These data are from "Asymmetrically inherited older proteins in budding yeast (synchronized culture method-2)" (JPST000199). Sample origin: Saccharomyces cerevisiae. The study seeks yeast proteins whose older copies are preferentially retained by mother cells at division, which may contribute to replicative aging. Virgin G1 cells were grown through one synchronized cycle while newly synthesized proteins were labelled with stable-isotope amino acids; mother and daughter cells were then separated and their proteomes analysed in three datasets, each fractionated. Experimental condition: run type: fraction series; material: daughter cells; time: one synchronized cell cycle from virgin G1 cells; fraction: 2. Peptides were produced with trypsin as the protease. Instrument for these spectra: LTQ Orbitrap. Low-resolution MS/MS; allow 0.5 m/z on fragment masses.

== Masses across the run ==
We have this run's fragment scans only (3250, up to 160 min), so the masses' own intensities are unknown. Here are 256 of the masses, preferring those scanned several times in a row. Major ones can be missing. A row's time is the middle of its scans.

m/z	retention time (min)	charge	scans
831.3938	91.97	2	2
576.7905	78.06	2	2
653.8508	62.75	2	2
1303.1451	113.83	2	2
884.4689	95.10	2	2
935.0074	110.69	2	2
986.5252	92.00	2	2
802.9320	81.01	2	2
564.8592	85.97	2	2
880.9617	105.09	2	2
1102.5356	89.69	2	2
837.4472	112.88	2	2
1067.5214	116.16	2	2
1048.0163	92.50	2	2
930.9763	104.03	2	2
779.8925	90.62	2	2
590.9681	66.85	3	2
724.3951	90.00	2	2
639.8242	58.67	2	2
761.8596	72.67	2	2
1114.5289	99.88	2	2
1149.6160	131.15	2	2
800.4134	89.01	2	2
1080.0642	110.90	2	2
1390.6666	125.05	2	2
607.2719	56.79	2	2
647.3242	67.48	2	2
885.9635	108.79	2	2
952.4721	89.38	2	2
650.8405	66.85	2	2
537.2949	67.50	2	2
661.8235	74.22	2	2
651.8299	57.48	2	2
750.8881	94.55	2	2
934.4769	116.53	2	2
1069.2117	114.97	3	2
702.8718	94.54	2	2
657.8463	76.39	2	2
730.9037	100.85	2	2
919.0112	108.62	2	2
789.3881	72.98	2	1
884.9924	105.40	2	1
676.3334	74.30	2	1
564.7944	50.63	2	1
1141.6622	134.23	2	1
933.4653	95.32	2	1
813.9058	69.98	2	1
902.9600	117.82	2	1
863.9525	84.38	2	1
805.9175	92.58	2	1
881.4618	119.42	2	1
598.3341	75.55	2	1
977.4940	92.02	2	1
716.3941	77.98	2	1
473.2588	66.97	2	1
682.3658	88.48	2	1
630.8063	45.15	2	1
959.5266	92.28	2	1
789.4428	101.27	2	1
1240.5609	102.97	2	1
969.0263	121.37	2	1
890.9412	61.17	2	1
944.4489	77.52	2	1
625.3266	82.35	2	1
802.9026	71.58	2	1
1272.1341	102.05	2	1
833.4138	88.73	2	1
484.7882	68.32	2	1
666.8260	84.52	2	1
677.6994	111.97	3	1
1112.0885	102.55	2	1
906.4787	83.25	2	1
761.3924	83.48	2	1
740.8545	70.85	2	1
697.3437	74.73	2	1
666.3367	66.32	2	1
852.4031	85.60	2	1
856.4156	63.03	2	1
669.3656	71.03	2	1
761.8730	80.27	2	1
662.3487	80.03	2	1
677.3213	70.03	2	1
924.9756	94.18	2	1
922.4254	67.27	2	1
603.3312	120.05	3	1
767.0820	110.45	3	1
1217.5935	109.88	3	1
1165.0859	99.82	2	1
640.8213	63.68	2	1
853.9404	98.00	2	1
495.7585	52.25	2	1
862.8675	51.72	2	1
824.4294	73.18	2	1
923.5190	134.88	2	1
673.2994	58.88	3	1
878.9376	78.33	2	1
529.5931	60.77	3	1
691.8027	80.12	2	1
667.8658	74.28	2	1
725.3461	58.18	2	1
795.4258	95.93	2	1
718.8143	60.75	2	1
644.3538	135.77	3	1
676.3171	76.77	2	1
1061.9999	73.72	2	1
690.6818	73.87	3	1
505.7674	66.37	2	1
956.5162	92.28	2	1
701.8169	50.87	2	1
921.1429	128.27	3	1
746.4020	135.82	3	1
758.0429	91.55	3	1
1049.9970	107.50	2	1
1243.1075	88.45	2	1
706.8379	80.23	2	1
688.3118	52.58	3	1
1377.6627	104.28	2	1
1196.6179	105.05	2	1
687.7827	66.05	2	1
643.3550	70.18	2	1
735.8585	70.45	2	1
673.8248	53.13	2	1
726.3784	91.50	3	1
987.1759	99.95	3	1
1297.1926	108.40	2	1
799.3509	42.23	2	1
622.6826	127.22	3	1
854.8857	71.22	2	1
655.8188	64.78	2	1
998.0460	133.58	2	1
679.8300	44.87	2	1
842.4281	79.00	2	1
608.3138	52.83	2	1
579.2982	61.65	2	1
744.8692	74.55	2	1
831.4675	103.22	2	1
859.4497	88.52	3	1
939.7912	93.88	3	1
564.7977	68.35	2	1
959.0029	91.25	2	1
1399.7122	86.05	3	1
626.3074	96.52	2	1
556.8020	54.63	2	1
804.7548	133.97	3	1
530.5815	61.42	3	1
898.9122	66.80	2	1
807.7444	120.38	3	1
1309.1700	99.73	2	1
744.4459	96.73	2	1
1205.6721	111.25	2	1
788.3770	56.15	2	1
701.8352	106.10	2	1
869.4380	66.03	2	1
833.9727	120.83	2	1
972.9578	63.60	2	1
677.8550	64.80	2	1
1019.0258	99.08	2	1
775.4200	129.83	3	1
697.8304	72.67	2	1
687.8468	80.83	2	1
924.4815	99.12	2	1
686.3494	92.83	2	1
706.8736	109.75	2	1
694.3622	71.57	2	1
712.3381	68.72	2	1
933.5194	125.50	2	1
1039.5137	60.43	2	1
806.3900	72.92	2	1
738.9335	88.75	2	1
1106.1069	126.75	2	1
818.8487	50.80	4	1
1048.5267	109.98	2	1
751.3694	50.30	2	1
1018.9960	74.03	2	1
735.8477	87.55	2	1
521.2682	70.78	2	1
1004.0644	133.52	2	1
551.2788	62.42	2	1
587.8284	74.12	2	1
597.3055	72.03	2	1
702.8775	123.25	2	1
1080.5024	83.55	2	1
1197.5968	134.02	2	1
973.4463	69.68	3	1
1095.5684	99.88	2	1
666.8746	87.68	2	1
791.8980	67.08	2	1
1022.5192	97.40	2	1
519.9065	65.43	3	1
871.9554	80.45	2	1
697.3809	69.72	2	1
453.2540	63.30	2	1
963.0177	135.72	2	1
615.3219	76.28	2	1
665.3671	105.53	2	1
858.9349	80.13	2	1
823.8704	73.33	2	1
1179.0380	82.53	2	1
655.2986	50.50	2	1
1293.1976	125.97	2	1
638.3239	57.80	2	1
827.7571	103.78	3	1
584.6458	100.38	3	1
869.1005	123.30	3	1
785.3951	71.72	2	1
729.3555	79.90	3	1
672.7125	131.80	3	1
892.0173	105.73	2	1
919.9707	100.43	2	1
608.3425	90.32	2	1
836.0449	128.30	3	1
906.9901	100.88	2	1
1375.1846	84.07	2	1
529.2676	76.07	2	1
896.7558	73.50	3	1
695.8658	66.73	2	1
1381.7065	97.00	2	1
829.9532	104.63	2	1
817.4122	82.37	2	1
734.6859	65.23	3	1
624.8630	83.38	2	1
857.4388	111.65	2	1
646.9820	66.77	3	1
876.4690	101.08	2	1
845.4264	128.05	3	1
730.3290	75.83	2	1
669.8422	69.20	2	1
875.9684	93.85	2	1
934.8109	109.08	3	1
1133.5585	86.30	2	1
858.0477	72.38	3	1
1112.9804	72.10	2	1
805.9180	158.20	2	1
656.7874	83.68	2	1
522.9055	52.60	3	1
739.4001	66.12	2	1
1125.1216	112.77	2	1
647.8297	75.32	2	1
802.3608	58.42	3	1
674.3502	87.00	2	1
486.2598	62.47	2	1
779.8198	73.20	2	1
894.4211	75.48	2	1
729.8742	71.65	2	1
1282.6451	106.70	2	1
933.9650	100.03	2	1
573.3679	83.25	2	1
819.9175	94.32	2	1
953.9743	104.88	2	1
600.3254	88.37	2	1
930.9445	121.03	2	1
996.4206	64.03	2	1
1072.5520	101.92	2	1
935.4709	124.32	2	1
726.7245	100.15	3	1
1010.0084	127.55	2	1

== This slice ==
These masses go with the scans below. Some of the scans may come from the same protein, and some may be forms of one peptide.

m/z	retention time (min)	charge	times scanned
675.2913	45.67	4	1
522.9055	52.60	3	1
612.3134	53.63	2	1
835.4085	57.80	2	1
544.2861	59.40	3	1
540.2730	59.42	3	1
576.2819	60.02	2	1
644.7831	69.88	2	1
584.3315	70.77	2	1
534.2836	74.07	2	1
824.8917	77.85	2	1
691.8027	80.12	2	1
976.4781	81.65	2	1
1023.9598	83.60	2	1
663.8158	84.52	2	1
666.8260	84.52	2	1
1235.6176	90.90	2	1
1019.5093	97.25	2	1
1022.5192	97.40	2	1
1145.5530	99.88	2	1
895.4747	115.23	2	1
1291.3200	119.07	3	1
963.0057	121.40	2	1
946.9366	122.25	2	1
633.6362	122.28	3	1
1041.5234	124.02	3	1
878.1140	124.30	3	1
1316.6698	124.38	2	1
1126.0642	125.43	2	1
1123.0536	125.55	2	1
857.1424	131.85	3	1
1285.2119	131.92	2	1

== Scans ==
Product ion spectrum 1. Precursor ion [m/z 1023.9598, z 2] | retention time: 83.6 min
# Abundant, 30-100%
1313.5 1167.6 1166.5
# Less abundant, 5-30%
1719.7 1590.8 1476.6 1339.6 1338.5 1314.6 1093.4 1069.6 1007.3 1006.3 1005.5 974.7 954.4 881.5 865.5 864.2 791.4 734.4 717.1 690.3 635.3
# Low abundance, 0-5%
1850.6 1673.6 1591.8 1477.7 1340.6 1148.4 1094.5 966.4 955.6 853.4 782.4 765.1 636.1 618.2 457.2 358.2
Proposed peptides:
1. VPMENYFPDYTGGSDINK (almost certain)
Annotated peaks: 457.2 (b4); 690.3 (y7); 717.1 (b6-NH3); 734.4 (b6); 791.4 (y8); 853.4 (a7); 864.2 (b7-NH3); 881.5 (b7); 954.4 (y9); 955.6 (y9 isotope); 974.7 (y17(2+)); 1069.6 (y10); 1093.4 (b9); 1094.5 (b9 isotope); 1148.4 (y11-H2O); 1166.5 (y11); 1167.6 (y11 isotope); 1313.5 (y12); 1314.6 (y12 isotope); 1339.6 (b11-H2O); 1476.6 (y13); 1477.7 (y13 isotope); 1590.8 (y14); 1591.8 (y14 isotope); 1673.6 (b15); 1719.7 (y15); 1850.6 (y16)

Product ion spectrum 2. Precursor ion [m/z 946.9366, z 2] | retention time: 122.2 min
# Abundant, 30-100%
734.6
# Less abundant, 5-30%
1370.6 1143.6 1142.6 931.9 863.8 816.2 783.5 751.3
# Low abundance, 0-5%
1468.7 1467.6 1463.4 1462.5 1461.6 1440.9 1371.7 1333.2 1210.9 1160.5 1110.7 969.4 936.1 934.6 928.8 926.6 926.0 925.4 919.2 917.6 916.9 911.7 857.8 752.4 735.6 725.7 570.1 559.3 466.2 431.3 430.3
Proposed peptides:
1. FDYPPMPFDGFLFGSR (highly likely)
Annotated peaks: 466.2 (y4); 734.6 (y13(2+)); 751.3 (b6); 752.4 (b6 isotope); 783.5 (y7); 816.2 (y14(2+)); 1142.6 (y10); 1143.6 (y10 isotope); 1370.6 (y12); 1371.7 (y12 isotope); 1467.6 (y13); 1468.7 (y13 isotope)

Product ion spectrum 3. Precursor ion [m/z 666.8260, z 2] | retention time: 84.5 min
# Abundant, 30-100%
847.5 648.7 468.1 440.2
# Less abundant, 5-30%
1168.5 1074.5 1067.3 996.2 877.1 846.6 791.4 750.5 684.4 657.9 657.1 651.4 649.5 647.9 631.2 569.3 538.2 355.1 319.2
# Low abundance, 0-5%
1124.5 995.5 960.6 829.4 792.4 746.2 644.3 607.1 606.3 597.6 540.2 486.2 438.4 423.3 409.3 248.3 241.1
Proposed peptides:
1. EENIYDMLATK(+6.02) (almost certain)
Annotated peaks: 241.1 (b2-H2O); 355.1 (b3-H2O); 438.4 (y4); 468.1 (b4-H2O); 486.2 (b4); 569.3 (y5); 631.2 (b5-H2O); 684.4 (y6); 829.4 (y7-H2O); 847.5 (y7); 960.6 (y8); 1074.5 (y9)

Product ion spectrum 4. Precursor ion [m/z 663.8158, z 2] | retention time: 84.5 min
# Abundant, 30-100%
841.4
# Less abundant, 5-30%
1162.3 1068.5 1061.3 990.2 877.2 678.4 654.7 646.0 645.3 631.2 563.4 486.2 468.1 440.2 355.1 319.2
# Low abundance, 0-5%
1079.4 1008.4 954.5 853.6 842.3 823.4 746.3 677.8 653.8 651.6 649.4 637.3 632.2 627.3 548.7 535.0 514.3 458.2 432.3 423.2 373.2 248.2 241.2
Against scan 3, the neutral mass is about 6.02 Da lighter. Shared peaks include that scan's b4. Shifted by that mass: that scan's y4 to 432.3, y5 to 563.4, y6 to 678.4, y7 to 841.4, y8 to 954.5.
Proposed peptides:
1. EENIYDMLATK (almost certain)
Annotated peaks: 241.2 (b2-H2O); 248.2 (y2); 319.2 (y3); 355.1 (b3-H2O); 373.2 (b3); 432.3 (y4); 468.1 (b4-H2O); 486.2 (b4); 563.4 (y5); 631.2 (b5-H2O); 649.4 (b5); 678.4 (y6); 746.3 (b6-H2O); 823.4 (y7-H2O); 841.4 (y7); 842.3 (y7 isotope); 954.5 (y8); 1008.4 (b8); 1068.5 (y9); 1079.4 (b9)

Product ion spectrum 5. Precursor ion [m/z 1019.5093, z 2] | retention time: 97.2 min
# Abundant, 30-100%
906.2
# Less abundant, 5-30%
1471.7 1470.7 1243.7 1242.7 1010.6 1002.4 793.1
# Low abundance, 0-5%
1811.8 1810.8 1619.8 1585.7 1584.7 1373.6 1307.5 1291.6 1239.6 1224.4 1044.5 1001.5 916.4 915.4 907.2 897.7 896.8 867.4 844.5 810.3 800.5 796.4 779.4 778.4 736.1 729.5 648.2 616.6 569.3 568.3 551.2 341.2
Proposed peptides:
1. QVPENPMPTEADIQDILK (almost certain)
Annotated peaks: 551.2 (b5-NH3); 648.2 (b6-NH3); 729.5 (y6); 779.4 (b7-NH3); 793.1 (y14(2+)); 796.4 (b7); 844.5 (y7); 906.2 (y16(2+)); 915.4 (y8); 916.4 (y8 isotope); 1010.6 (parent-H2O(2+)); 1242.7 (y11); 1243.7 (y11 isotope); 1470.7 (y13); 1471.7 (y13 isotope); 1584.7 (y14); 1585.7 (y14 isotope); 1810.8 (y16); 1811.8 (y16 isotope)

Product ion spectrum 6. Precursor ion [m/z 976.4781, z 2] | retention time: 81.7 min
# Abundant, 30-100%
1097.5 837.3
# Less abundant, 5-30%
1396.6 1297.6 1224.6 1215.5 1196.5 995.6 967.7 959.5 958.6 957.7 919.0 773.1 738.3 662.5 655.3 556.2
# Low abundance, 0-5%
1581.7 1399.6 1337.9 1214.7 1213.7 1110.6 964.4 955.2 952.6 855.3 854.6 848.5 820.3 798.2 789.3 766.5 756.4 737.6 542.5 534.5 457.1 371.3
Proposed peptides:
1. DELQELNDFGEKYPVR (highly likely)
Annotated peaks: 371.3 (y3); 534.5 (y4); 556.2 (y9(2+)); 662.5 (y5); 798.2 (y13(2+)); 848.5 (y7); 854.6 (y14(2+)); 919.0 (y15(2+)); 957.7 (b8); 967.7 (parent-H2O(2+)); 995.6 (y8); 1110.6 (y9); 1224.6 (y10); 1337.9 (y11); 1581.7 (b13)

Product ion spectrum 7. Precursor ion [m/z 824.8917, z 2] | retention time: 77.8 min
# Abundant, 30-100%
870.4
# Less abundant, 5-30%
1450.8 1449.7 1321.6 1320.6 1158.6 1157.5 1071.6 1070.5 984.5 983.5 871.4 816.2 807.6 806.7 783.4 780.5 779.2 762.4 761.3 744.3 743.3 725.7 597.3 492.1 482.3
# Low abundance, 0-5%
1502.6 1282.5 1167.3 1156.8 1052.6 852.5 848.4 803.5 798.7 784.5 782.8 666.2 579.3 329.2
Proposed peptides:
1. AQEYSSISWDDTLK(+6.02) (almost certain)
Annotated peaks: 329.2 (b3); 482.3 (y4); 492.1 (b4); 597.3 (y5); 666.2 (b6); 725.7 (y12(2+)); 761.3 (b7-H2O); 779.2 (b7); 783.4 (y6); 784.5 (y6 isotope); 816.2 (parent-H2O(2+)); 848.4 (b8-H2O); 852.5 (y7-H2O); 870.4 (y7); 871.4 (y7 isotope); 983.5 (y8); 984.5 (y8 isotope); 1070.5 (y9); 1071.6 (y9 isotope); 1157.5 (y10); 1158.6 (y10 isotope); 1167.3 (b10); 1282.5 (b11); 1320.6 (y11); 1321.6 (y11 isotope); 1449.7 (y12); 1450.8 (y12 isotope)

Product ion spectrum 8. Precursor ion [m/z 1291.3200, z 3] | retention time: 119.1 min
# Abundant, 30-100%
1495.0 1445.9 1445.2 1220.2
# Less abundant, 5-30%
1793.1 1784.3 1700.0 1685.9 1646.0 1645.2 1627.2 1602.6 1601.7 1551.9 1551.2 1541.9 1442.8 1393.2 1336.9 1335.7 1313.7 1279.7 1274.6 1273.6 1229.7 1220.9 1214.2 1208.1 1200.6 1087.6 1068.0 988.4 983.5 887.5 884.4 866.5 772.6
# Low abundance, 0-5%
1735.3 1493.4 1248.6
Proposed peptides:
1. VDPTGISTIVPMASHVDQTEHDLDILVTDQGLADLR (highly likely)
Annotated peaks: 772.6 (y7); 866.5 (b9-H2O); 884.4 (b9); 887.5 (y8); 983.5 (b10); 988.4 (y9); 1087.6 (y10); 1200.6 (y11); 1220.2 (y34(3+)); 1313.7 (y12); 1336.9 (b25(2+)); 1393.2 (b26(2+)); 1442.8 (b27(2+)); 1445.2 (y26(2+)); 1493.4 (b28(2+)); 1495.0 (y27(2+)); 1541.9 (y14); 1551.2 (y28(2+) or b29(2+)); 1601.7 (y29(2+)); 1645.2 (y30(2+)); 1700.0 (b32(2+)); 1735.3 (b33(2+)); 1793.1 (b34(2+))

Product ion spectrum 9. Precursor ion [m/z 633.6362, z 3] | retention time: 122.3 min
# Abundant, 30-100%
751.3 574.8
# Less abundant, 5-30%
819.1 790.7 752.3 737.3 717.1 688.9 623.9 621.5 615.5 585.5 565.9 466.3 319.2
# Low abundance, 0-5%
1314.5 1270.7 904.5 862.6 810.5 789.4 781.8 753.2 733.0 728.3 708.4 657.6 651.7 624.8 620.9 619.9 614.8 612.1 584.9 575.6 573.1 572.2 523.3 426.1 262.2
Compared with scan 2, the neutral mass is about 6.03 Da heavier. Shared peaks include scan 2's b6. Moved by the same mass, divided by the ion's charge: that scan's y7 to 789.4, y13(2+) to 737.3, y14(2+) to 819.1.
Proposed peptides:
1. FDYPPMPFDGFLFGSR(+6.02) (almost certain)
Annotated peaks: 426.1 (b3); 523.3 (b4); 565.9 (y10-H2O(2+)); 574.8 (y10(2+)); 585.5 (y5); 688.9 (y12(2+)); 737.3 (y13(2+)); 751.3 (b6); 752.3 (b6 isotope); 789.4 (y7); 819.1 (y14(2+)); 904.5 (y8); 1314.5 (b11)

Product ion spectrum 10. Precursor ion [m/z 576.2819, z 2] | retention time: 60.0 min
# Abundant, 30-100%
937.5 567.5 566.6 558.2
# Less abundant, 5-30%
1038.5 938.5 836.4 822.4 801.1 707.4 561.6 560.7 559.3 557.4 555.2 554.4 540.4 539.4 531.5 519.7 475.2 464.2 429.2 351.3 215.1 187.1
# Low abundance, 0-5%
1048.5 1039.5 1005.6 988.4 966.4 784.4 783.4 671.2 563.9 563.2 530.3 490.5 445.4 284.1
Proposed peptides:
1. ITDDNEIGFK (almost certain)
Annotated peaks: 187.1 (a2); 215.1 (b2); 351.3 (y3); 445.4 (b4); 464.2 (y4); 519.7 (y9(2+)); 559.3 (b5); 567.5 (parent-H2O(2+)); 671.2 (b6-NH3); 707.4 (y6); 783.4 (b7-H2O); 784.4 (b7-NH3); 822.4 (y7); 937.5 (y8); 938.5 (y8 isotope); 988.4 (b9-NH3); 1005.6 (b9); 1038.5 (y9); 1039.5 (y9 isotope)

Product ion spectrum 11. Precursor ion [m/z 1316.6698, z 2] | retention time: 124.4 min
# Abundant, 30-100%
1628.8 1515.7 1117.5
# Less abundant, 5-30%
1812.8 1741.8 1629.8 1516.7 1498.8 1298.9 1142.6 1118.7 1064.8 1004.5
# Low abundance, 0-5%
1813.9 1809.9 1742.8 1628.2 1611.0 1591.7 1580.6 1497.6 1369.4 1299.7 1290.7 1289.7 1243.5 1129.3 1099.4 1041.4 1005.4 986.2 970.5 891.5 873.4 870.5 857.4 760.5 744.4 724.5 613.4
Proposed peptides:
1. FIDEPFAAILPEFTGNGPNLDNLK (highly likely)
Annotated peaks: 870.5 (y8); 873.4 (b8-H2O); 891.5 (b8); 1004.5 (b9); 1005.4 (b9 isotope); 1041.4 (y10); 1064.8 (y20(2+)); 1099.4 (b10-H2O); 1117.5 (b10); 1118.7 (b10 isotope); 1129.3 (y21(2+)); 1142.6 (y11); 1289.7 (y12); 1290.7 (y12 isotope); 1497.6 (y14-H2O); 1498.8 (y14-NH3); 1515.7 (y14); 1516.7 (y14 isotope); 1591.7 (b14); 1628.8 (y15); 1629.8 (y15 isotope); 1741.8 (y16); 1742.8 (y16 isotope); 1812.8 (y17); 1813.9 (y17 isotope)

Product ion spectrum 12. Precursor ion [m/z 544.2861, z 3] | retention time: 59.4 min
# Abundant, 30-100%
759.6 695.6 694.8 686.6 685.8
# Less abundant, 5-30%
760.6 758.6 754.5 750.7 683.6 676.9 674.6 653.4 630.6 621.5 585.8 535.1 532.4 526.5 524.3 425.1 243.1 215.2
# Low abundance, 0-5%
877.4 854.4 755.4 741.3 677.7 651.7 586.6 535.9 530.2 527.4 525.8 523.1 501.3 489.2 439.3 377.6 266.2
Proposed peptides:
1. IEEEK(+6.02)ELTEEELK(+6.02) (almost certain)
Annotated peaks: 215.2 (a2); 243.1 (b2); 266.2 (y2); 439.3 (b7(2+)); 501.3 (b4); 524.3 (y4); 630.6 (y10(2+)); 653.4 (y5); 674.6 (b11-H2O(2+)); 685.8 (y11-H2O(2+)); 694.8 (y11(2+)); 750.7 (y12-H2O(2+) or y12-NH3(2+)); 754.5 (y6); 755.4 (y6 isotope); 759.6 (y12(2+)); 877.4 (b7)

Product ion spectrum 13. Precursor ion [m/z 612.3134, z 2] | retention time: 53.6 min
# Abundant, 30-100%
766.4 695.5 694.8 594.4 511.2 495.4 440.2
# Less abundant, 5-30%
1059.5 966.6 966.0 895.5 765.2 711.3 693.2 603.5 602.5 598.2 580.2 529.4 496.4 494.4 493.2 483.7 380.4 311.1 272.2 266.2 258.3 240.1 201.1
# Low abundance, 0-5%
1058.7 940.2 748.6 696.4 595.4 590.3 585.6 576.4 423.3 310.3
Proposed peptides:
1. EQAEASIDNLK(+6.02) (almost certain)
Annotated peaks: 240.1 (b2-H2O); 258.3 (b2); 266.2 (y2); 311.1 (b3-H2O); 380.4 (y3); 440.2 (b4-H2O); 495.4 (y4); 496.4 (y4 isotope); 529.4 (b5); 598.2 (b6-H2O); 603.5 (parent-H2O(2+)); 695.5 (y6); 696.4 (y6 isotope); 711.3 (b7-H2O); 748.6 (y7-H2O); 766.4 (y7); 895.5 (y8); 966.6 (y9)

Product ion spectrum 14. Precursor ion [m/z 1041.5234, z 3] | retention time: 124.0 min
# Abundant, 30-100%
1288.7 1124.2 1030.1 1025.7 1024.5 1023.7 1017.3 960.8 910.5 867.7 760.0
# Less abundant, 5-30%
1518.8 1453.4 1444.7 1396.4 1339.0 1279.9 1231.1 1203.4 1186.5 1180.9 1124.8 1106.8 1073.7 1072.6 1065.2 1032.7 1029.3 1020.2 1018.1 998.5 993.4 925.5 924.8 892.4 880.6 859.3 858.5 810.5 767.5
Proposed peptides:
1. C(+57.02)GNNTDTLTLIADNTPDSIILLFEDTKK (almost certain)
Annotated peaks: 760.0 (y13(2+)); 767.5 (y6); 810.5 (y14(2+)); 858.5 (y15-H2O(2+) or b8-H2O); 867.7 (y15(2+)); 880.6 (y7); 960.8 (y17(2+)); 993.4 (y8); 1017.3 (y18(2+)); 1072.6 (b10-H2O); 1073.7 (y19(2+)); 1106.8 (y9); 1124.2 (y20(2+)); 1180.9 (y21(2+)); 1186.5 (b11-NH3); 1231.1 (y22(2+)); 1279.9 (y23-H2O(2+)); 1288.7 (y23(2+)); 1396.4 (y25(2+)); 1453.4 (y26(2+)); 1518.8 (y13)

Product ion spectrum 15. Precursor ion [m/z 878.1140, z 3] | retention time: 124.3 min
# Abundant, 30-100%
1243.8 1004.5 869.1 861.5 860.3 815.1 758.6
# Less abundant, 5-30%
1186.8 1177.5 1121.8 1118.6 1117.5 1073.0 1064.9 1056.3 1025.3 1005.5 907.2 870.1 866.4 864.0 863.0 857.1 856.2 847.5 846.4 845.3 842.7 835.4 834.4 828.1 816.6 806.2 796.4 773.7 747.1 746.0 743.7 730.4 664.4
The same neutral mass as scan 11, at another charge and at about the same time. Shared peaks include that scan's b9, b10 and y20(2+).
Proposed peptides:
1. FIDEPFAAILPEFTGNGPNLDNLK (highly likely)
Annotated peaks: 746.0 (b13(2+)); 758.6 (y14(2+)); 796.4 (b14(2+) or y7-NH3); 815.1 (y15(2+)); 907.2 (y17(2+)); 1004.5 (b9); 1005.5 (b9 isotope); 1064.9 (y20(2+)); 1117.5 (b10); 1118.6 (b10 isotope); 1186.8 (y22(2+) or b22(2+)); 1243.8 (b23(2+))

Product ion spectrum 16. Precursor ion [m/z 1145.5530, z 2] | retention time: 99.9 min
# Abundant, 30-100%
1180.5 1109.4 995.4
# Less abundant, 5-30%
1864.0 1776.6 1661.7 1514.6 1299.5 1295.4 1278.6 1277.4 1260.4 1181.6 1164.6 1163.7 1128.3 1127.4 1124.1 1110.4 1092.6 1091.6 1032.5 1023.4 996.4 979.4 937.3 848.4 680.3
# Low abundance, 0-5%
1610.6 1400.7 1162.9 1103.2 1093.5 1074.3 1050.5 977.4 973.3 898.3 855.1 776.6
Proposed peptides:
1. ASVEGSPSSR(+6.02)DTDSVEMK(+6.02)FDK(+6.02) (about even)
Annotated peaks: 680.3 (y5); 977.4 (y8-H2O); 995.4 (y8); 996.4 (y8 isotope); 1092.6 (y9-H2O); 1110.4 (y9); 1180.5 (b12); 1181.6 (b12 isotope); 1277.4 (b13-H2O); 1278.6 (b13-H2O isotope); 1295.4 (b13); 1610.6 (b16)

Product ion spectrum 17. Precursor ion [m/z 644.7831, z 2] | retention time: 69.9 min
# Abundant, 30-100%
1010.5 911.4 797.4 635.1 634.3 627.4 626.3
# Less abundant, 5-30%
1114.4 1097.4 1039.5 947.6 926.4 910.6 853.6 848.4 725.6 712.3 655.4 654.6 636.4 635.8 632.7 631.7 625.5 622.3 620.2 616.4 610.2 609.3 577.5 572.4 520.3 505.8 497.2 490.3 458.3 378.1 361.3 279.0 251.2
Proposed peptides:
1. DYVNYGSEWR (almost certain)
Annotated peaks: 251.2 (a2); 279.0 (b2); 361.3 (y2); 378.1 (b3); 490.3 (y3); 505.8 (y8(2+)); 577.5 (y4); 616.4 (y5-H2O); 634.3 (y5); 635.8 (parent-H2O(2+)); 655.4 (b5); 712.3 (b6); 797.4 (y6); 911.4 (y7); 1010.5 (y8); 1097.4 (b9-NH3); 1114.4 (b9)

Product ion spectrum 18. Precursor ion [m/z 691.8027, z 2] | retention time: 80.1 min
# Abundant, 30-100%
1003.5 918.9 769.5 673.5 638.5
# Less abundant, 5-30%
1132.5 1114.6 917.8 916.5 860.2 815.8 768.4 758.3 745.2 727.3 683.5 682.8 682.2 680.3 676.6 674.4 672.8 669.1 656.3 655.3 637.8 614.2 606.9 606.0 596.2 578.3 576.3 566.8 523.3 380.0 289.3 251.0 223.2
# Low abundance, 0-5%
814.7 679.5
Proposed peptides:
1. SYESFMDDLNR(+6.02) (almost certain)
Annotated peaks: 223.2 (a2); 251.0 (b2); 380.0 (b3); 523.3 (y4); 566.8 (y9(2+)); 596.2 (b5-H2O); 614.2 (b5); 638.5 (y5); 682.8 (parent-H2O(2+)); 727.3 (b6-H2O); 745.2 (b6); 769.5 (y6); 860.2 (b7); 916.5 (y7); 1003.5 (y8); 1114.6 (y9-H2O); 1132.5 (y9)

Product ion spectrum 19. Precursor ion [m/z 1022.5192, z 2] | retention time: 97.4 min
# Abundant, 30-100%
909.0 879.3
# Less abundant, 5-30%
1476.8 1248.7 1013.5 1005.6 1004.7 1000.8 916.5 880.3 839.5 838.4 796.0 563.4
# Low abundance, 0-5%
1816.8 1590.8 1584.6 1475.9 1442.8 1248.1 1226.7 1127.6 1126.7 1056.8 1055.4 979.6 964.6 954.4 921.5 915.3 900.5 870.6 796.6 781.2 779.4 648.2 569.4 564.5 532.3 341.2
Relative to scan 5, the neutral mass is about 6.02 Da heavier. Moved by the same mass, divided by the ion's charge: that scan's y8 to 921.5, y11 to 1248.7, y13 to 1476.8, y14 to 1590.8, y14(2+) to 796.0.
Proposed peptides:
1. QVPENPMPTEADIQDILK(+6.02) (highly likely)
Annotated peaks: 648.2 (b6-NH3); 779.4 (b7-NH3); 796.0 (y14(2+)); 909.0 (y16(2+)); 921.5 (y8); 1013.5 (parent-H2O(2+)); 1248.7 (y11); 1476.8 (y13); 1590.8 (y14); 1816.8 (y16)

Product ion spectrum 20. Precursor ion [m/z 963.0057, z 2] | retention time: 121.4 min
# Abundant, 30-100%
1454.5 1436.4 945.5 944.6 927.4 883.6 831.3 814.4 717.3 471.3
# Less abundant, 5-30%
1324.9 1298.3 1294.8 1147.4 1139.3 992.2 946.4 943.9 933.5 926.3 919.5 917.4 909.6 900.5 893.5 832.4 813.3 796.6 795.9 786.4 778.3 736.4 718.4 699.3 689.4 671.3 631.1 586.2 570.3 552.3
Proposed peptides:
1. LEQFIFDVFDTVPLNK (almost certain)
Annotated peaks: 471.3 (y4); 552.3 (y5-H2O); 570.3 (y5); 671.3 (y6); 778.3 (b6); 786.4 (y7); 893.5 (b7); 933.5 (y8); 1147.4 (y10); 1294.8 (y11)

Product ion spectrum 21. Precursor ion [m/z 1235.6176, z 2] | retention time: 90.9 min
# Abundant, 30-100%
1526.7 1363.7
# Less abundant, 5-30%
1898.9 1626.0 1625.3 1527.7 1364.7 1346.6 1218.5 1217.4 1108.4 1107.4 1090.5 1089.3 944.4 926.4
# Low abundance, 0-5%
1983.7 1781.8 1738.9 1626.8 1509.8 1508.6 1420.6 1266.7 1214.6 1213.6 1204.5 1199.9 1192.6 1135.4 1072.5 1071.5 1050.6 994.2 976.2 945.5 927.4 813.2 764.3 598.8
Proposed peptides:
1. ISQQDC(+57.02)IVYPSENQLSDIINK(+6.02) (highly likely)
Annotated peaks: 926.4 (b8-H2O); 944.4 (b8); 945.5 (b8 isotope); 1050.6 (y9); 1071.5 (y18(2+)); 1089.3 (b9-H2O); 1107.4 (b9); 1108.4 (b9 isotope); 1204.5 (b10); 1266.7 (y11); 1346.6 (y12-NH3); 1363.7 (y12); 1364.7 (y12 isotope); 1420.6 (b12); 1508.6 (y13-H2O); 1509.8 (y13-NH3); 1526.7 (y13); 1527.7 (y13 isotope); 1626.0 (y14); 1626.8 (y14 isotope); 1738.9 (y15); 1898.9 (y16)

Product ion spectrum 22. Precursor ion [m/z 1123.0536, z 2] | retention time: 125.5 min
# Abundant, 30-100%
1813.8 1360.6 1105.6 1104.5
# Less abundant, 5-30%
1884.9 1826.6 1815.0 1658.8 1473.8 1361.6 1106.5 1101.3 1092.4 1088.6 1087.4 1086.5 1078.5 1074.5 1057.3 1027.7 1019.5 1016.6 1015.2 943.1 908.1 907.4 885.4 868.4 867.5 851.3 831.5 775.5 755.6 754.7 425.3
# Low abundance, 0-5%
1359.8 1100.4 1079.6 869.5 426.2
Proposed peptides:
1. NVFAPNEIPDEMINEILMR (highly likely)
Annotated peaks: 775.5 (y6); 867.5 (b8-H2O); 868.4 (b8-NH3); 869.5 (b8-NH3 isotope); 885.4 (b8); 907.4 (y15(2+)); 943.1 (y16(2+)); 1016.6 (y17(2+)); 1019.5 (y8); 1360.6 (y11); 1361.6 (y11 isotope); 1473.8 (y12); 1813.8 (y15); 1815.0 (y15 isotope); 1884.9 (y16)

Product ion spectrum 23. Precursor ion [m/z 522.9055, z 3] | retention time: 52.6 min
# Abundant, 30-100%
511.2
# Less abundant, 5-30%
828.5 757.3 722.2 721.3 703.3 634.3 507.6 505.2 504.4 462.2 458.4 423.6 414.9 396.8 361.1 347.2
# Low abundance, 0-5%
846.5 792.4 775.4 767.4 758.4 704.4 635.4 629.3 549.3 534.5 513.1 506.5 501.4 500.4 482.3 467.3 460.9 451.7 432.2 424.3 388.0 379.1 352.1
Proposed peptides:
1. EKIEFGAASDGDGDR (almost certain)
Annotated peaks: 347.2 (y3); 361.1 (y7(2+)); 396.8 (y8(2+)); 432.2 (y9(2+)); 458.4 (b9-H2O(2+)); 462.2 (y4); 467.3 (b9(2+)); 482.3 (b4-H2O); 500.4 (b4); 629.3 (b5-H2O); 634.3 (y6); 635.4 (y6 isotope); 721.3 (y7); 722.2 (y7 isotope); 775.4 (b7); 792.4 (y8); 828.5 (b8-H2O); 846.5 (b8)

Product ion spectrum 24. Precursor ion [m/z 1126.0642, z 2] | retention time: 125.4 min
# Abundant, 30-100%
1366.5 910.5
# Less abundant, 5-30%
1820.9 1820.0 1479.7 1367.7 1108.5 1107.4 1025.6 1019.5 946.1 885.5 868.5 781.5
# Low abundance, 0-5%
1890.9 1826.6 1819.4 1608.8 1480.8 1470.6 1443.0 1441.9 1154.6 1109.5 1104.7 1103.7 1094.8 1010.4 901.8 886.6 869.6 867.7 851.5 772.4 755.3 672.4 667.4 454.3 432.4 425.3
Relative to scan 22, the neutral mass is about 6.02 Da heavier. Recurring here: scan 22's b8. Shifted by that mass: scan 22's y6 to 781.5, y8 to 1025.6, y11 to 1366.5, y12 to 1479.7, y15 to 1820.0.
Proposed peptides:
1. NVFAPNEIPDEMINEILMR(+6.02) (almost certain)
Annotated peaks: 425.3 (y3); 432.4 (b4); 667.4 (y5); 755.3 (b7-NH3); 772.4 (b7); 781.5 (y6); 868.5 (b8-NH3); 869.6 (b8-NH3 isotope); 885.5 (b8); 886.6 (b8 isotope); 910.5 (y15(2+)); 946.1 (y16(2+)); 1019.5 (y17(2+)); 1025.6 (y8); 1154.6 (y9); 1366.5 (y11); 1367.7 (y11 isotope); 1470.6 (b13); 1479.7 (y12); 1480.8 (y12 isotope); 1608.8 (y13); 1820.0 (y15); 1820.9 (y15 isotope); 1890.9 (y16)

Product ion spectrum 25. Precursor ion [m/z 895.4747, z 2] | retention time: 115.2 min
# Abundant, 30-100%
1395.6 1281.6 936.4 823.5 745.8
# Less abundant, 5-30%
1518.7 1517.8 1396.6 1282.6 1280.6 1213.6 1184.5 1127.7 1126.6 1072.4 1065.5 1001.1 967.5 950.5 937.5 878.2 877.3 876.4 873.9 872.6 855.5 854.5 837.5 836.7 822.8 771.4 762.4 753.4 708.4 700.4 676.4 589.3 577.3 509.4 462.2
Proposed peptides:
1. EDVFSKMVFHKIGPR (about even)
Annotated peaks: 837.5 (b7 or y7-NH3); 854.5 (y7); 855.5 (y7 isotope); 936.4 (b8); 937.5 (b8 isotope); 1065.5 (b9-H2O)

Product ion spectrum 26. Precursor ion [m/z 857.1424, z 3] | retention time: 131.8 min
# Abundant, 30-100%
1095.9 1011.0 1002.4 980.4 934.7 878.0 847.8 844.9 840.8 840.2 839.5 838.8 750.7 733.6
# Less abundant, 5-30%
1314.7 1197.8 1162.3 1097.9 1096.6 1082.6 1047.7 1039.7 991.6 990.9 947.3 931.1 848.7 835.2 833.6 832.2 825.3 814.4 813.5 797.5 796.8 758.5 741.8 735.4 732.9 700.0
Proposed peptides:
1. TQDLLLLDVAPLSLGIETAGGIMTK (about even)
Annotated peaks: 797.5 (b7); 832.2 (b16(2+)); 947.3 (b18(2+)); 1011.0 (b20(2+)); 1039.7 (b21(2+)); 1047.7 (y21-H2O(2+)); 1082.6 (b10)

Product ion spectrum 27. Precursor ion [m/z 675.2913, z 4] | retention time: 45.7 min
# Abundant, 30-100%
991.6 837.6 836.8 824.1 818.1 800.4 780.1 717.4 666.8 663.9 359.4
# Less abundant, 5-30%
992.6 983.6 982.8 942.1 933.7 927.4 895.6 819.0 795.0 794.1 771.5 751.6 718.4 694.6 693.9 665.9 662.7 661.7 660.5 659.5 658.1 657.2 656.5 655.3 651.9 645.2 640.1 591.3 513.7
Proposed peptides:
1. NDASSHEGEVNGDSRPDDVPETNEK (highly likely)
Annotated peaks: 359.4 (y6(2+)); 657.2 (b13(2+)); 693.9 (y12(2+) or b20(3+)); 717.4 (y6); 718.4 (y6 isotope); 751.6 (y13(2+)); 780.1 (y14(2+)); 800.4 (y22(3+)); 824.1 (y23(3+)); 836.8 (y15(2+)); 927.4 (b9); 942.1 (b18(2+) or y17-H2O(2+)); 991.6 (b19(2+))

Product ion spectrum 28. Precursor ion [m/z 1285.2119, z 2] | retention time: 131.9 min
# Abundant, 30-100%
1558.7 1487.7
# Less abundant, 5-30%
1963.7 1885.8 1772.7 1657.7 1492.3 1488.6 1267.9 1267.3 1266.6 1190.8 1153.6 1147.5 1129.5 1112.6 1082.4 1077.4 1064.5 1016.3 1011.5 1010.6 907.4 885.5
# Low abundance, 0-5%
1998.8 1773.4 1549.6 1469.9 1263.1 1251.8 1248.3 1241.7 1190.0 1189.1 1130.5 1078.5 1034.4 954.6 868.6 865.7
Proposed peptides:
1. TQDLLLLDVAPLSLGIETAGGIMTK (highly likely)
Annotated peaks: 907.4 (y9); 1011.5 (b9); 1064.5 (b10-H2O); 1077.4 (y11); 1078.5 (y11 isotope); 1082.4 (b10); 1487.7 (y15); 1488.6 (y15 isotope); 1549.6 (b15); 1558.7 (y16); 1657.7 (y17); 1772.7 (y18); 1885.8 (y19); 1963.7 (b19); 1998.8 (y20)

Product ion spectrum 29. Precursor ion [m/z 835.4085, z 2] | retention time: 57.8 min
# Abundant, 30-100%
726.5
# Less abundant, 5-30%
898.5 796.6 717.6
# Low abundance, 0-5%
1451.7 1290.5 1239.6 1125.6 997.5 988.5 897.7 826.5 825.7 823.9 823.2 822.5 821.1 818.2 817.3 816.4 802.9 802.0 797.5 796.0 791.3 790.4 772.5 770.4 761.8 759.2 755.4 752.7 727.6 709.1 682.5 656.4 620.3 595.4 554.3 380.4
Proposed peptides:
1. FAPDNQVTDSSQLNK(+6.02) (almost certain)
Annotated peaks: 682.5 (y6); 717.6 (y13-H2O(2+)); 726.5 (y13(2+)); 755.4 (b7-NH3); 761.8 (y14(2+)); 826.5 (parent-H2O(2+)); 898.5 (y8); 988.5 (b9); 997.5 (y9); 1239.6 (y11); 1451.7 (y13)

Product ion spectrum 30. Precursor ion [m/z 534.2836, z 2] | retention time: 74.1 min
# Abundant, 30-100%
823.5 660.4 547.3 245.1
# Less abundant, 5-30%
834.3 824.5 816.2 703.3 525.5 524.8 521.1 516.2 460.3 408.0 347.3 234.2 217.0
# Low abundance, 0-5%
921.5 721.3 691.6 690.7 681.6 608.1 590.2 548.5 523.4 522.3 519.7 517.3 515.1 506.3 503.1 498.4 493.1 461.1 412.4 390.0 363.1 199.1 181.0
Proposed peptides:
1. DEYISIISK (almost certain)
Annotated peaks: 217.0 (a2); 234.2 (y2); 245.1 (b2); 347.3 (y3); 390.0 (b3-H2O); 408.0 (b3); 412.4 (y7(2+)); 460.3 (y4); 461.1 (y4 isotope); 503.1 (b4-H2O); 521.1 (b4); 522.3 (b4 isotope); 525.5 (parent-H2O(2+)); 547.3 (y5); 548.5 (y5 isotope); 590.2 (b5-H2O); 660.4 (y6); 703.3 (b6-H2O); 721.3 (b6); 823.5 (y7); 824.5 (y7 isotope); 834.3 (b7); 921.5 (b8)

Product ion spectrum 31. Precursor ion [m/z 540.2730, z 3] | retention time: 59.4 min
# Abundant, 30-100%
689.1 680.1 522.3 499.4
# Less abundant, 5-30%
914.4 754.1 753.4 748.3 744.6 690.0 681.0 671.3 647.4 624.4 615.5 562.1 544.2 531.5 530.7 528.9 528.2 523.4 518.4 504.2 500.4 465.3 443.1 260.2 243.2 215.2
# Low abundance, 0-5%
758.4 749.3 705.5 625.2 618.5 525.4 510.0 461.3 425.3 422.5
Against scan 12, the neutral mass is about 12.04 Da lighter. Recurring here: that scan's b2. Moved by the same mass, divided by the ion's charge: that scan's y10(2+) to 624.4, y11(2+) to 689.1, y12(2+) to 753.4.
Proposed peptides:
1. IEEEKELTEEELK (almost certain)
Annotated peaks: 215.2 (a2); 243.2 (b2); 260.2 (y2); 518.4 (y4); 624.4 (y10(2+)); 647.4 (y5); 671.3 (b11-H2O(2+)); 680.1 (b11(2+) or y11-H2O(2+)); 689.1 (y11(2+)); 744.6 (y12-H2O(2+)); 748.3 (y6); 749.3 (y6 isotope); 753.4 (y12(2+)); 758.4 (b6)

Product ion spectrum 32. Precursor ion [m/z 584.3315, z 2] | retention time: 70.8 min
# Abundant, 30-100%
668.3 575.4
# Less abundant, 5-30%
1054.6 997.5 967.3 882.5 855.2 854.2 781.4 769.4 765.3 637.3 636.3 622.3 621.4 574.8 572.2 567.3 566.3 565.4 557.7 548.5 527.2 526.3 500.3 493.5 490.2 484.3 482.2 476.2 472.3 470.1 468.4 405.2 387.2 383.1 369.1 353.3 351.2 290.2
Proposed peptides:
1. IGDTITVDLSK(+6.02) (almost certain)
Annotated peaks: 353.3 (y3); 369.1 (b4-H2O); 387.2 (b4); 468.4 (y4); 472.3 (a5); 482.2 (b5-H2O); 490.2 (y9-H2O(2+)); 500.3 (b5); 567.3 (y5); 575.4 (parent-H2O(2+)); 668.3 (y6); 781.4 (y7); 882.5 (y8); 997.5 (y9); 1054.6 (y10)

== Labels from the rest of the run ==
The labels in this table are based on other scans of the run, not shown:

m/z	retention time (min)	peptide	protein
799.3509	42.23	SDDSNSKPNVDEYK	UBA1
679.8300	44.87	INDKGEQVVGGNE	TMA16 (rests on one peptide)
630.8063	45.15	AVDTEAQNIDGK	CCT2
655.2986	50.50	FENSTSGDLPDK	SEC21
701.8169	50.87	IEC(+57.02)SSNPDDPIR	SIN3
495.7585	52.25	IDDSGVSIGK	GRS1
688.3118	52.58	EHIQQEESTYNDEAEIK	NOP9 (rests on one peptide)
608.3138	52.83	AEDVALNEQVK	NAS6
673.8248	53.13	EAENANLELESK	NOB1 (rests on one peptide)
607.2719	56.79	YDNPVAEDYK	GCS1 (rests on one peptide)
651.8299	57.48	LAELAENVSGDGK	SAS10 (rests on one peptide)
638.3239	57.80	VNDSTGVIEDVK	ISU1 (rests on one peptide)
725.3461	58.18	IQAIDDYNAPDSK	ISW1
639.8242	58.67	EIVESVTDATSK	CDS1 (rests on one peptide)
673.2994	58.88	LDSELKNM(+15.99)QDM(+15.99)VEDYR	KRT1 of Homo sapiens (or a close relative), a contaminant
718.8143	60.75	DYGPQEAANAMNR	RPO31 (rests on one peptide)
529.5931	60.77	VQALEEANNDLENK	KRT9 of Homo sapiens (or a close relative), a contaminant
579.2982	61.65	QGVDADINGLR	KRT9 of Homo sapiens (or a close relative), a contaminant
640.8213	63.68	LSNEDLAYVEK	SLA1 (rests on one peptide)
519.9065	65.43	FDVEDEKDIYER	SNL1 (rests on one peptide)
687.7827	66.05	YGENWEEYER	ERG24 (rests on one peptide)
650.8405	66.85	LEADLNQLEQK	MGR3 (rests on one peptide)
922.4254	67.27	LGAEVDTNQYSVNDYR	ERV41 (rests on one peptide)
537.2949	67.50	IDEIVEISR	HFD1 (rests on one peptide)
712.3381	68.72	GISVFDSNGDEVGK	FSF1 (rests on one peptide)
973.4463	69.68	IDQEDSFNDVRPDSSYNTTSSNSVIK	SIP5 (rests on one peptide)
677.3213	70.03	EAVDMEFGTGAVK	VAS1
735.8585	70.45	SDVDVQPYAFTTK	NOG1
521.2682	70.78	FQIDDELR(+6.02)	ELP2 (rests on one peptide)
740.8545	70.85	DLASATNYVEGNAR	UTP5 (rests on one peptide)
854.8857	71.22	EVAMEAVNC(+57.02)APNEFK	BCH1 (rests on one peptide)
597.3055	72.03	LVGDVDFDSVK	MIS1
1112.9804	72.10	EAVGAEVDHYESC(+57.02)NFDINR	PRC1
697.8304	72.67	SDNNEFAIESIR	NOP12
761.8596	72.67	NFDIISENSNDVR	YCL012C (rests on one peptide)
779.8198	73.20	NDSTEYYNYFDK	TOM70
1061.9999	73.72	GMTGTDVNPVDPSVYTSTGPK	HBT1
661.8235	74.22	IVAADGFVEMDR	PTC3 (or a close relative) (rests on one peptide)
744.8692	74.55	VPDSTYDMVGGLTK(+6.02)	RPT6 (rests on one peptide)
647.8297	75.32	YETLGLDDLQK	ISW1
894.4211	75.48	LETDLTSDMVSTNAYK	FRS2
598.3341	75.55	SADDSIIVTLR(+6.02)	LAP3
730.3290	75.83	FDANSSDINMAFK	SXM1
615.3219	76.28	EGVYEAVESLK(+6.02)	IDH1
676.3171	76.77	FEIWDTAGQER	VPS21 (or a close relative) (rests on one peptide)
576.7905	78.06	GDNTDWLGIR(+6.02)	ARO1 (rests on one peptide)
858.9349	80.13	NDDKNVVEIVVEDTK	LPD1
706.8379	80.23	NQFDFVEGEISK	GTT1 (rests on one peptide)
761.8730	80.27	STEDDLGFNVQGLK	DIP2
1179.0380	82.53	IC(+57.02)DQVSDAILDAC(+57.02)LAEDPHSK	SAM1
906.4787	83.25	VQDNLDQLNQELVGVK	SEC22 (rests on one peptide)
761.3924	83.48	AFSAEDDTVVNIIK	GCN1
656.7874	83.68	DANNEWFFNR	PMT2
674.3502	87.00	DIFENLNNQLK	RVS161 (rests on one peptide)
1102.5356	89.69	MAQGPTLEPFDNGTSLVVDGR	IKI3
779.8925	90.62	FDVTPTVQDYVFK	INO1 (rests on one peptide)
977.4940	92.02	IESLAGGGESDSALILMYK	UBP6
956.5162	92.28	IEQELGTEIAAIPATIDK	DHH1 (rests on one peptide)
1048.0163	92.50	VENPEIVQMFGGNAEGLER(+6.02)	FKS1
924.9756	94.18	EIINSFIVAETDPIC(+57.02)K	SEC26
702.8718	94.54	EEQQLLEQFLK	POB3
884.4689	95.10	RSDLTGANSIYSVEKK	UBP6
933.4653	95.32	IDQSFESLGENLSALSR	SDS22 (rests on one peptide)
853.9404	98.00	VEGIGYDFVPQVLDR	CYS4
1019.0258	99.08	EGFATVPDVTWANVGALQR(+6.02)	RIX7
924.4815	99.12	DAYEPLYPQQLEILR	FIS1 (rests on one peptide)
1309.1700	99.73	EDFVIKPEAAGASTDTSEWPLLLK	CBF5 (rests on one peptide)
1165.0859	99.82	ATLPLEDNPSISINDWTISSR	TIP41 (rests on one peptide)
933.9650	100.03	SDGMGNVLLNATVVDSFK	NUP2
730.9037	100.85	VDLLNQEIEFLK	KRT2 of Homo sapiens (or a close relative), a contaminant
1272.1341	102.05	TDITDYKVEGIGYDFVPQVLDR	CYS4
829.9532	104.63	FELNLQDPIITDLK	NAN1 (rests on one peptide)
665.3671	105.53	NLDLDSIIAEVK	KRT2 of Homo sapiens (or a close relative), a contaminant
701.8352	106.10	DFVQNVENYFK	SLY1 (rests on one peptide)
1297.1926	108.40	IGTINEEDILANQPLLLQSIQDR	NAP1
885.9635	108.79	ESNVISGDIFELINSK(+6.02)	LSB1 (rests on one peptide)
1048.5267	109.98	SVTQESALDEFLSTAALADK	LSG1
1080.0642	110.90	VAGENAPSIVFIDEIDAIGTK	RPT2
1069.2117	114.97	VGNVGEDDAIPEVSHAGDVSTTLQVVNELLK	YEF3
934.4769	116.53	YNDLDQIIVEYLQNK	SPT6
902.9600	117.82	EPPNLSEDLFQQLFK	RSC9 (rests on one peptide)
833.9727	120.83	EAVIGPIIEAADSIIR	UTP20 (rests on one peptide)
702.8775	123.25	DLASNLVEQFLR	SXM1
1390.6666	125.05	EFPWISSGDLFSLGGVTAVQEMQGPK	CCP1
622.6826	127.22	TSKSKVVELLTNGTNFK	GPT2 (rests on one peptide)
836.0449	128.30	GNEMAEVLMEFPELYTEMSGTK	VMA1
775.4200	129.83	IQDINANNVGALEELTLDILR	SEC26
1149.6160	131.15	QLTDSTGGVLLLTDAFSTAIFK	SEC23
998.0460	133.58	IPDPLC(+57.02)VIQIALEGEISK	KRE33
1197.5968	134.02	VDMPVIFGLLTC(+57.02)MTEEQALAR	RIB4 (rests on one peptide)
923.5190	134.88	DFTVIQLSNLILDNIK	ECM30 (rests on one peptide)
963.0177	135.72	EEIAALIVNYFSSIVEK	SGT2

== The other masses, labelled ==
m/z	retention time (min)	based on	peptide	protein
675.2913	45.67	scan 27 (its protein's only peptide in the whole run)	NDASSHEGEVNGDSRPDDVPETNEK	HOS4 (rests on one peptide)
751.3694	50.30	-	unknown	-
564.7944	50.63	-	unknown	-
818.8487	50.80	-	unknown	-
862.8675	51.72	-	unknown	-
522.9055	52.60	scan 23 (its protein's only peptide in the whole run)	EKIEFGAASDGDGDR	PGM2 (rests on one peptide)
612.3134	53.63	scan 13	EQAEASIDNLK(+6.02)	ZEO1
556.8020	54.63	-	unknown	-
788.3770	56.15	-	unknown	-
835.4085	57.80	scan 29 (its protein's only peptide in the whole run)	FAPDNQVTDSSQLNK(+6.02)	SIR3 (rests on one peptide)
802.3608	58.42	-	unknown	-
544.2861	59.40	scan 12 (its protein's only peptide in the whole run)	IEEEK(+6.02)ELTEEELK(+6.02)	RPN11 (rests on one peptide)
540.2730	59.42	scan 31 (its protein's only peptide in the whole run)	IEEEKELTEEELK	RPN11 (rests on one peptide)
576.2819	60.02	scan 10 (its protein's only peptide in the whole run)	ITDDNEIGFK	RGD2 (rests on one peptide)
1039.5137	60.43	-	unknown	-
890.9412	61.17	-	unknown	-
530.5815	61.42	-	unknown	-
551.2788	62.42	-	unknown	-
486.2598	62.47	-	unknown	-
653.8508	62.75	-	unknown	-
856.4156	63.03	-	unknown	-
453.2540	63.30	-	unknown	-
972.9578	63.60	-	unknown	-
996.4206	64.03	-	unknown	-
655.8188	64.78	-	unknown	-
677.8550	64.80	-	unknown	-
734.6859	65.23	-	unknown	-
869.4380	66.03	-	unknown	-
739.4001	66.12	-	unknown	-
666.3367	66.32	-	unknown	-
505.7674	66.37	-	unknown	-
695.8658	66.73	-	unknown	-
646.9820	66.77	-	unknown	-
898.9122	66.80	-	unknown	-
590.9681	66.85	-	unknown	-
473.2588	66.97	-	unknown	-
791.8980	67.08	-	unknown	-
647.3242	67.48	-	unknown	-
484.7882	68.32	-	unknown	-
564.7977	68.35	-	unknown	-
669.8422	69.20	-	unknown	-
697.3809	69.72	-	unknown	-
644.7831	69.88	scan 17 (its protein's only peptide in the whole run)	DYVNYGSEWR	ENT5 (rests on one peptide)
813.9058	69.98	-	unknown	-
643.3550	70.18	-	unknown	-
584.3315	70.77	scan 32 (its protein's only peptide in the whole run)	IGDTITVDLSK(+6.02)	DLD1 (rests on one peptide)
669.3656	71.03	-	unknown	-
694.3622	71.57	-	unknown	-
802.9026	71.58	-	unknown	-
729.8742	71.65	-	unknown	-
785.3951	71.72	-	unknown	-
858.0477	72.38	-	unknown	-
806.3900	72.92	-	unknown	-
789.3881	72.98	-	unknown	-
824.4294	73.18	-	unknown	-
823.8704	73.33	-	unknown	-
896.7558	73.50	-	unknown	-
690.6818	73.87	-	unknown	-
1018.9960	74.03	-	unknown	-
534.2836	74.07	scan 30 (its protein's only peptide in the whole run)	DEYISIISK	GRH1 (rests on one peptide)
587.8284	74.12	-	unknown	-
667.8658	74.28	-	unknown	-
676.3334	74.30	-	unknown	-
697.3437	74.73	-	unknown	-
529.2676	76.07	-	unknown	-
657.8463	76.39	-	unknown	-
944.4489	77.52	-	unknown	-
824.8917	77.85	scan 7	AQEYSSISWDDTLK(+6.02)	AIP1
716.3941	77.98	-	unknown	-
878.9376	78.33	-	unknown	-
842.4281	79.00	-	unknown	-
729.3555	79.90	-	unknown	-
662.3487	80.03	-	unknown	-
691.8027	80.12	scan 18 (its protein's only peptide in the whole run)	SYESFMDDLNR(+6.02)	APN1 (rests on one peptide)
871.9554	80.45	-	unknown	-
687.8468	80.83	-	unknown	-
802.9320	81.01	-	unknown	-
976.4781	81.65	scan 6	DELQELNDFGEKYPVR	ARA1
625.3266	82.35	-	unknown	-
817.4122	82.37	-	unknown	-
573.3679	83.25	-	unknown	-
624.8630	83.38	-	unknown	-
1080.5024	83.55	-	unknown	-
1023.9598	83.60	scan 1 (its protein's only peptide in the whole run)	VPMENYFPDYTGGSDINK	GPA2 (rests on one peptide)
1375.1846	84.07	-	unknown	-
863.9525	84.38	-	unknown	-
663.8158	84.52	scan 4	EENIYDMLATK	CCT8
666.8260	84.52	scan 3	EENIYDMLATK(+6.02)	CCT8
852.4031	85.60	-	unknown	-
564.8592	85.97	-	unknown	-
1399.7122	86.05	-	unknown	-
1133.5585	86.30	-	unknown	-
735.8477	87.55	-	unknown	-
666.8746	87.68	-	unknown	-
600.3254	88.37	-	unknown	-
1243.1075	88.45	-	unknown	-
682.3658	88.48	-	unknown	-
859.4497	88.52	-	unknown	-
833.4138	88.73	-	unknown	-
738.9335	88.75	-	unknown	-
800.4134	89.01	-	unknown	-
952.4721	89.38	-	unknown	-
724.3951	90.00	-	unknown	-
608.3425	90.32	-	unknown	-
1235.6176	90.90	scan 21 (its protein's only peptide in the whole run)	ISQQDC(+57.02)IVYPSENQLSDIINK(+6.02)	ARO10 (rests on one peptide)
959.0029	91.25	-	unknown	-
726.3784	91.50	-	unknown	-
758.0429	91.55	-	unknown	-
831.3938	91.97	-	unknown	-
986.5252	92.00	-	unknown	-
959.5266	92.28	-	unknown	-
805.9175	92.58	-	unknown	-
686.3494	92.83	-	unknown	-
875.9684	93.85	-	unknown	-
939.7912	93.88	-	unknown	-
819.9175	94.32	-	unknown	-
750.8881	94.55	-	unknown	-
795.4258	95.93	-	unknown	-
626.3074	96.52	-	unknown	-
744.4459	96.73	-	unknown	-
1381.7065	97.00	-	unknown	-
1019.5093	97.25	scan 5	QVPENPMPTEADIQDILK	GUT2
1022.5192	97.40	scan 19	QVPENPMPTEADIQDILK(+6.02)	GUT2
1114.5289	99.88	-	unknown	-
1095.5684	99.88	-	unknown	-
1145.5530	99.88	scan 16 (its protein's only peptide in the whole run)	ASVEGSPSSR(+6.02)DTDSVEMK(+6.02)FDK(+6.02) (uncertain)	RBS1, if the peptide is right (rests on one peptide)
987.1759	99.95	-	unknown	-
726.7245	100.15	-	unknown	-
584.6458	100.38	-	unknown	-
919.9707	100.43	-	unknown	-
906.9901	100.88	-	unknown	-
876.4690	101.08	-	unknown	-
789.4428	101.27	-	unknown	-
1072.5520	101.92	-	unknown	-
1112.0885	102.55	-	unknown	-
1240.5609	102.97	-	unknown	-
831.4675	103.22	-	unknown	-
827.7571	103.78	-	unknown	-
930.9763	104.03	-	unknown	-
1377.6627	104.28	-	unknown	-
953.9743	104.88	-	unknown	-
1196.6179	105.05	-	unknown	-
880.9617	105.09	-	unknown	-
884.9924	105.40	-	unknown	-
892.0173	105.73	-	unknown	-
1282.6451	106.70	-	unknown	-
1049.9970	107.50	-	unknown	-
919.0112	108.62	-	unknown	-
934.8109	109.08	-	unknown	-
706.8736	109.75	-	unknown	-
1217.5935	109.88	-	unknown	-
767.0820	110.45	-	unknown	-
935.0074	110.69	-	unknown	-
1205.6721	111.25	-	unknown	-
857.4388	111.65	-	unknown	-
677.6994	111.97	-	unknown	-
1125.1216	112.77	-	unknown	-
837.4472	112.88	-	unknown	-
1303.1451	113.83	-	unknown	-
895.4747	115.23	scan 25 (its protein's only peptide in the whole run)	EDVFSKMVFHKIGPR (uncertain)	SSM4, if the peptide is right (rests on one peptide)
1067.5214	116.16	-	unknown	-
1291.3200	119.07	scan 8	VDPTGISTIVPMASHVDQTEHDLDILVTDQGLADLR	ACH1
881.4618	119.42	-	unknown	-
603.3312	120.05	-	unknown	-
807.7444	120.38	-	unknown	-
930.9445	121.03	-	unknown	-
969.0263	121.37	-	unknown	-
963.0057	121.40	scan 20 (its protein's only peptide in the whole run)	LEQFIFDVFDTVPLNK	QRI1 (rests on one peptide)
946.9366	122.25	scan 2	FDYPPMPFDGFLFGSR	FAS1
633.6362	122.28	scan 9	FDYPPMPFDGFLFGSR(+6.02)	FAS1
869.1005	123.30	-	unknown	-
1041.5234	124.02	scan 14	C(+57.02)GNNTDTLTLIADNTPDSIILLFEDTKK	POL30
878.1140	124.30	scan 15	FIDEPFAAILPEFTGNGPNLDNLK	ARA1
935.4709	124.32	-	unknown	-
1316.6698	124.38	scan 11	FIDEPFAAILPEFTGNGPNLDNLK	ARA1
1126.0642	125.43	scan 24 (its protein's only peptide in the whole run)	NVFAPNEIPDEMINEILMR(+6.02)	YMR130W (rests on one peptide)
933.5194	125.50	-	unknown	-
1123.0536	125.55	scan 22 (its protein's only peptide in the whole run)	NVFAPNEIPDEMINEILMR	YMR130W (rests on one peptide)
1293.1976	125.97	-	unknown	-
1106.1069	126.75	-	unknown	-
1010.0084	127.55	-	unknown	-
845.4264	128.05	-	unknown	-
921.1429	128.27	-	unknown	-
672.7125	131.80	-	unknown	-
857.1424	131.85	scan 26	TQDLLLLDVAPLSLGIETAGGIMTK (uncertain)	SSA3 (or a close relative), if the peptide is right
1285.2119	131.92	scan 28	TQDLLLLDVAPLSLGIETAGGIMTK	SSA3 (or a close relative)
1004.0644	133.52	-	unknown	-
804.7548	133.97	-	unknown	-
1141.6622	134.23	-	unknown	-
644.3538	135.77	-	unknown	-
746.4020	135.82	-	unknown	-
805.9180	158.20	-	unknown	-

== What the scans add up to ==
- Scans 6, 11 and 15: 2 peptides of D-arabinose dehydrogenase [NAD(P)+] heavy chain (ARA1, P38115). These scans cover residues 304-343 of its 344 residues.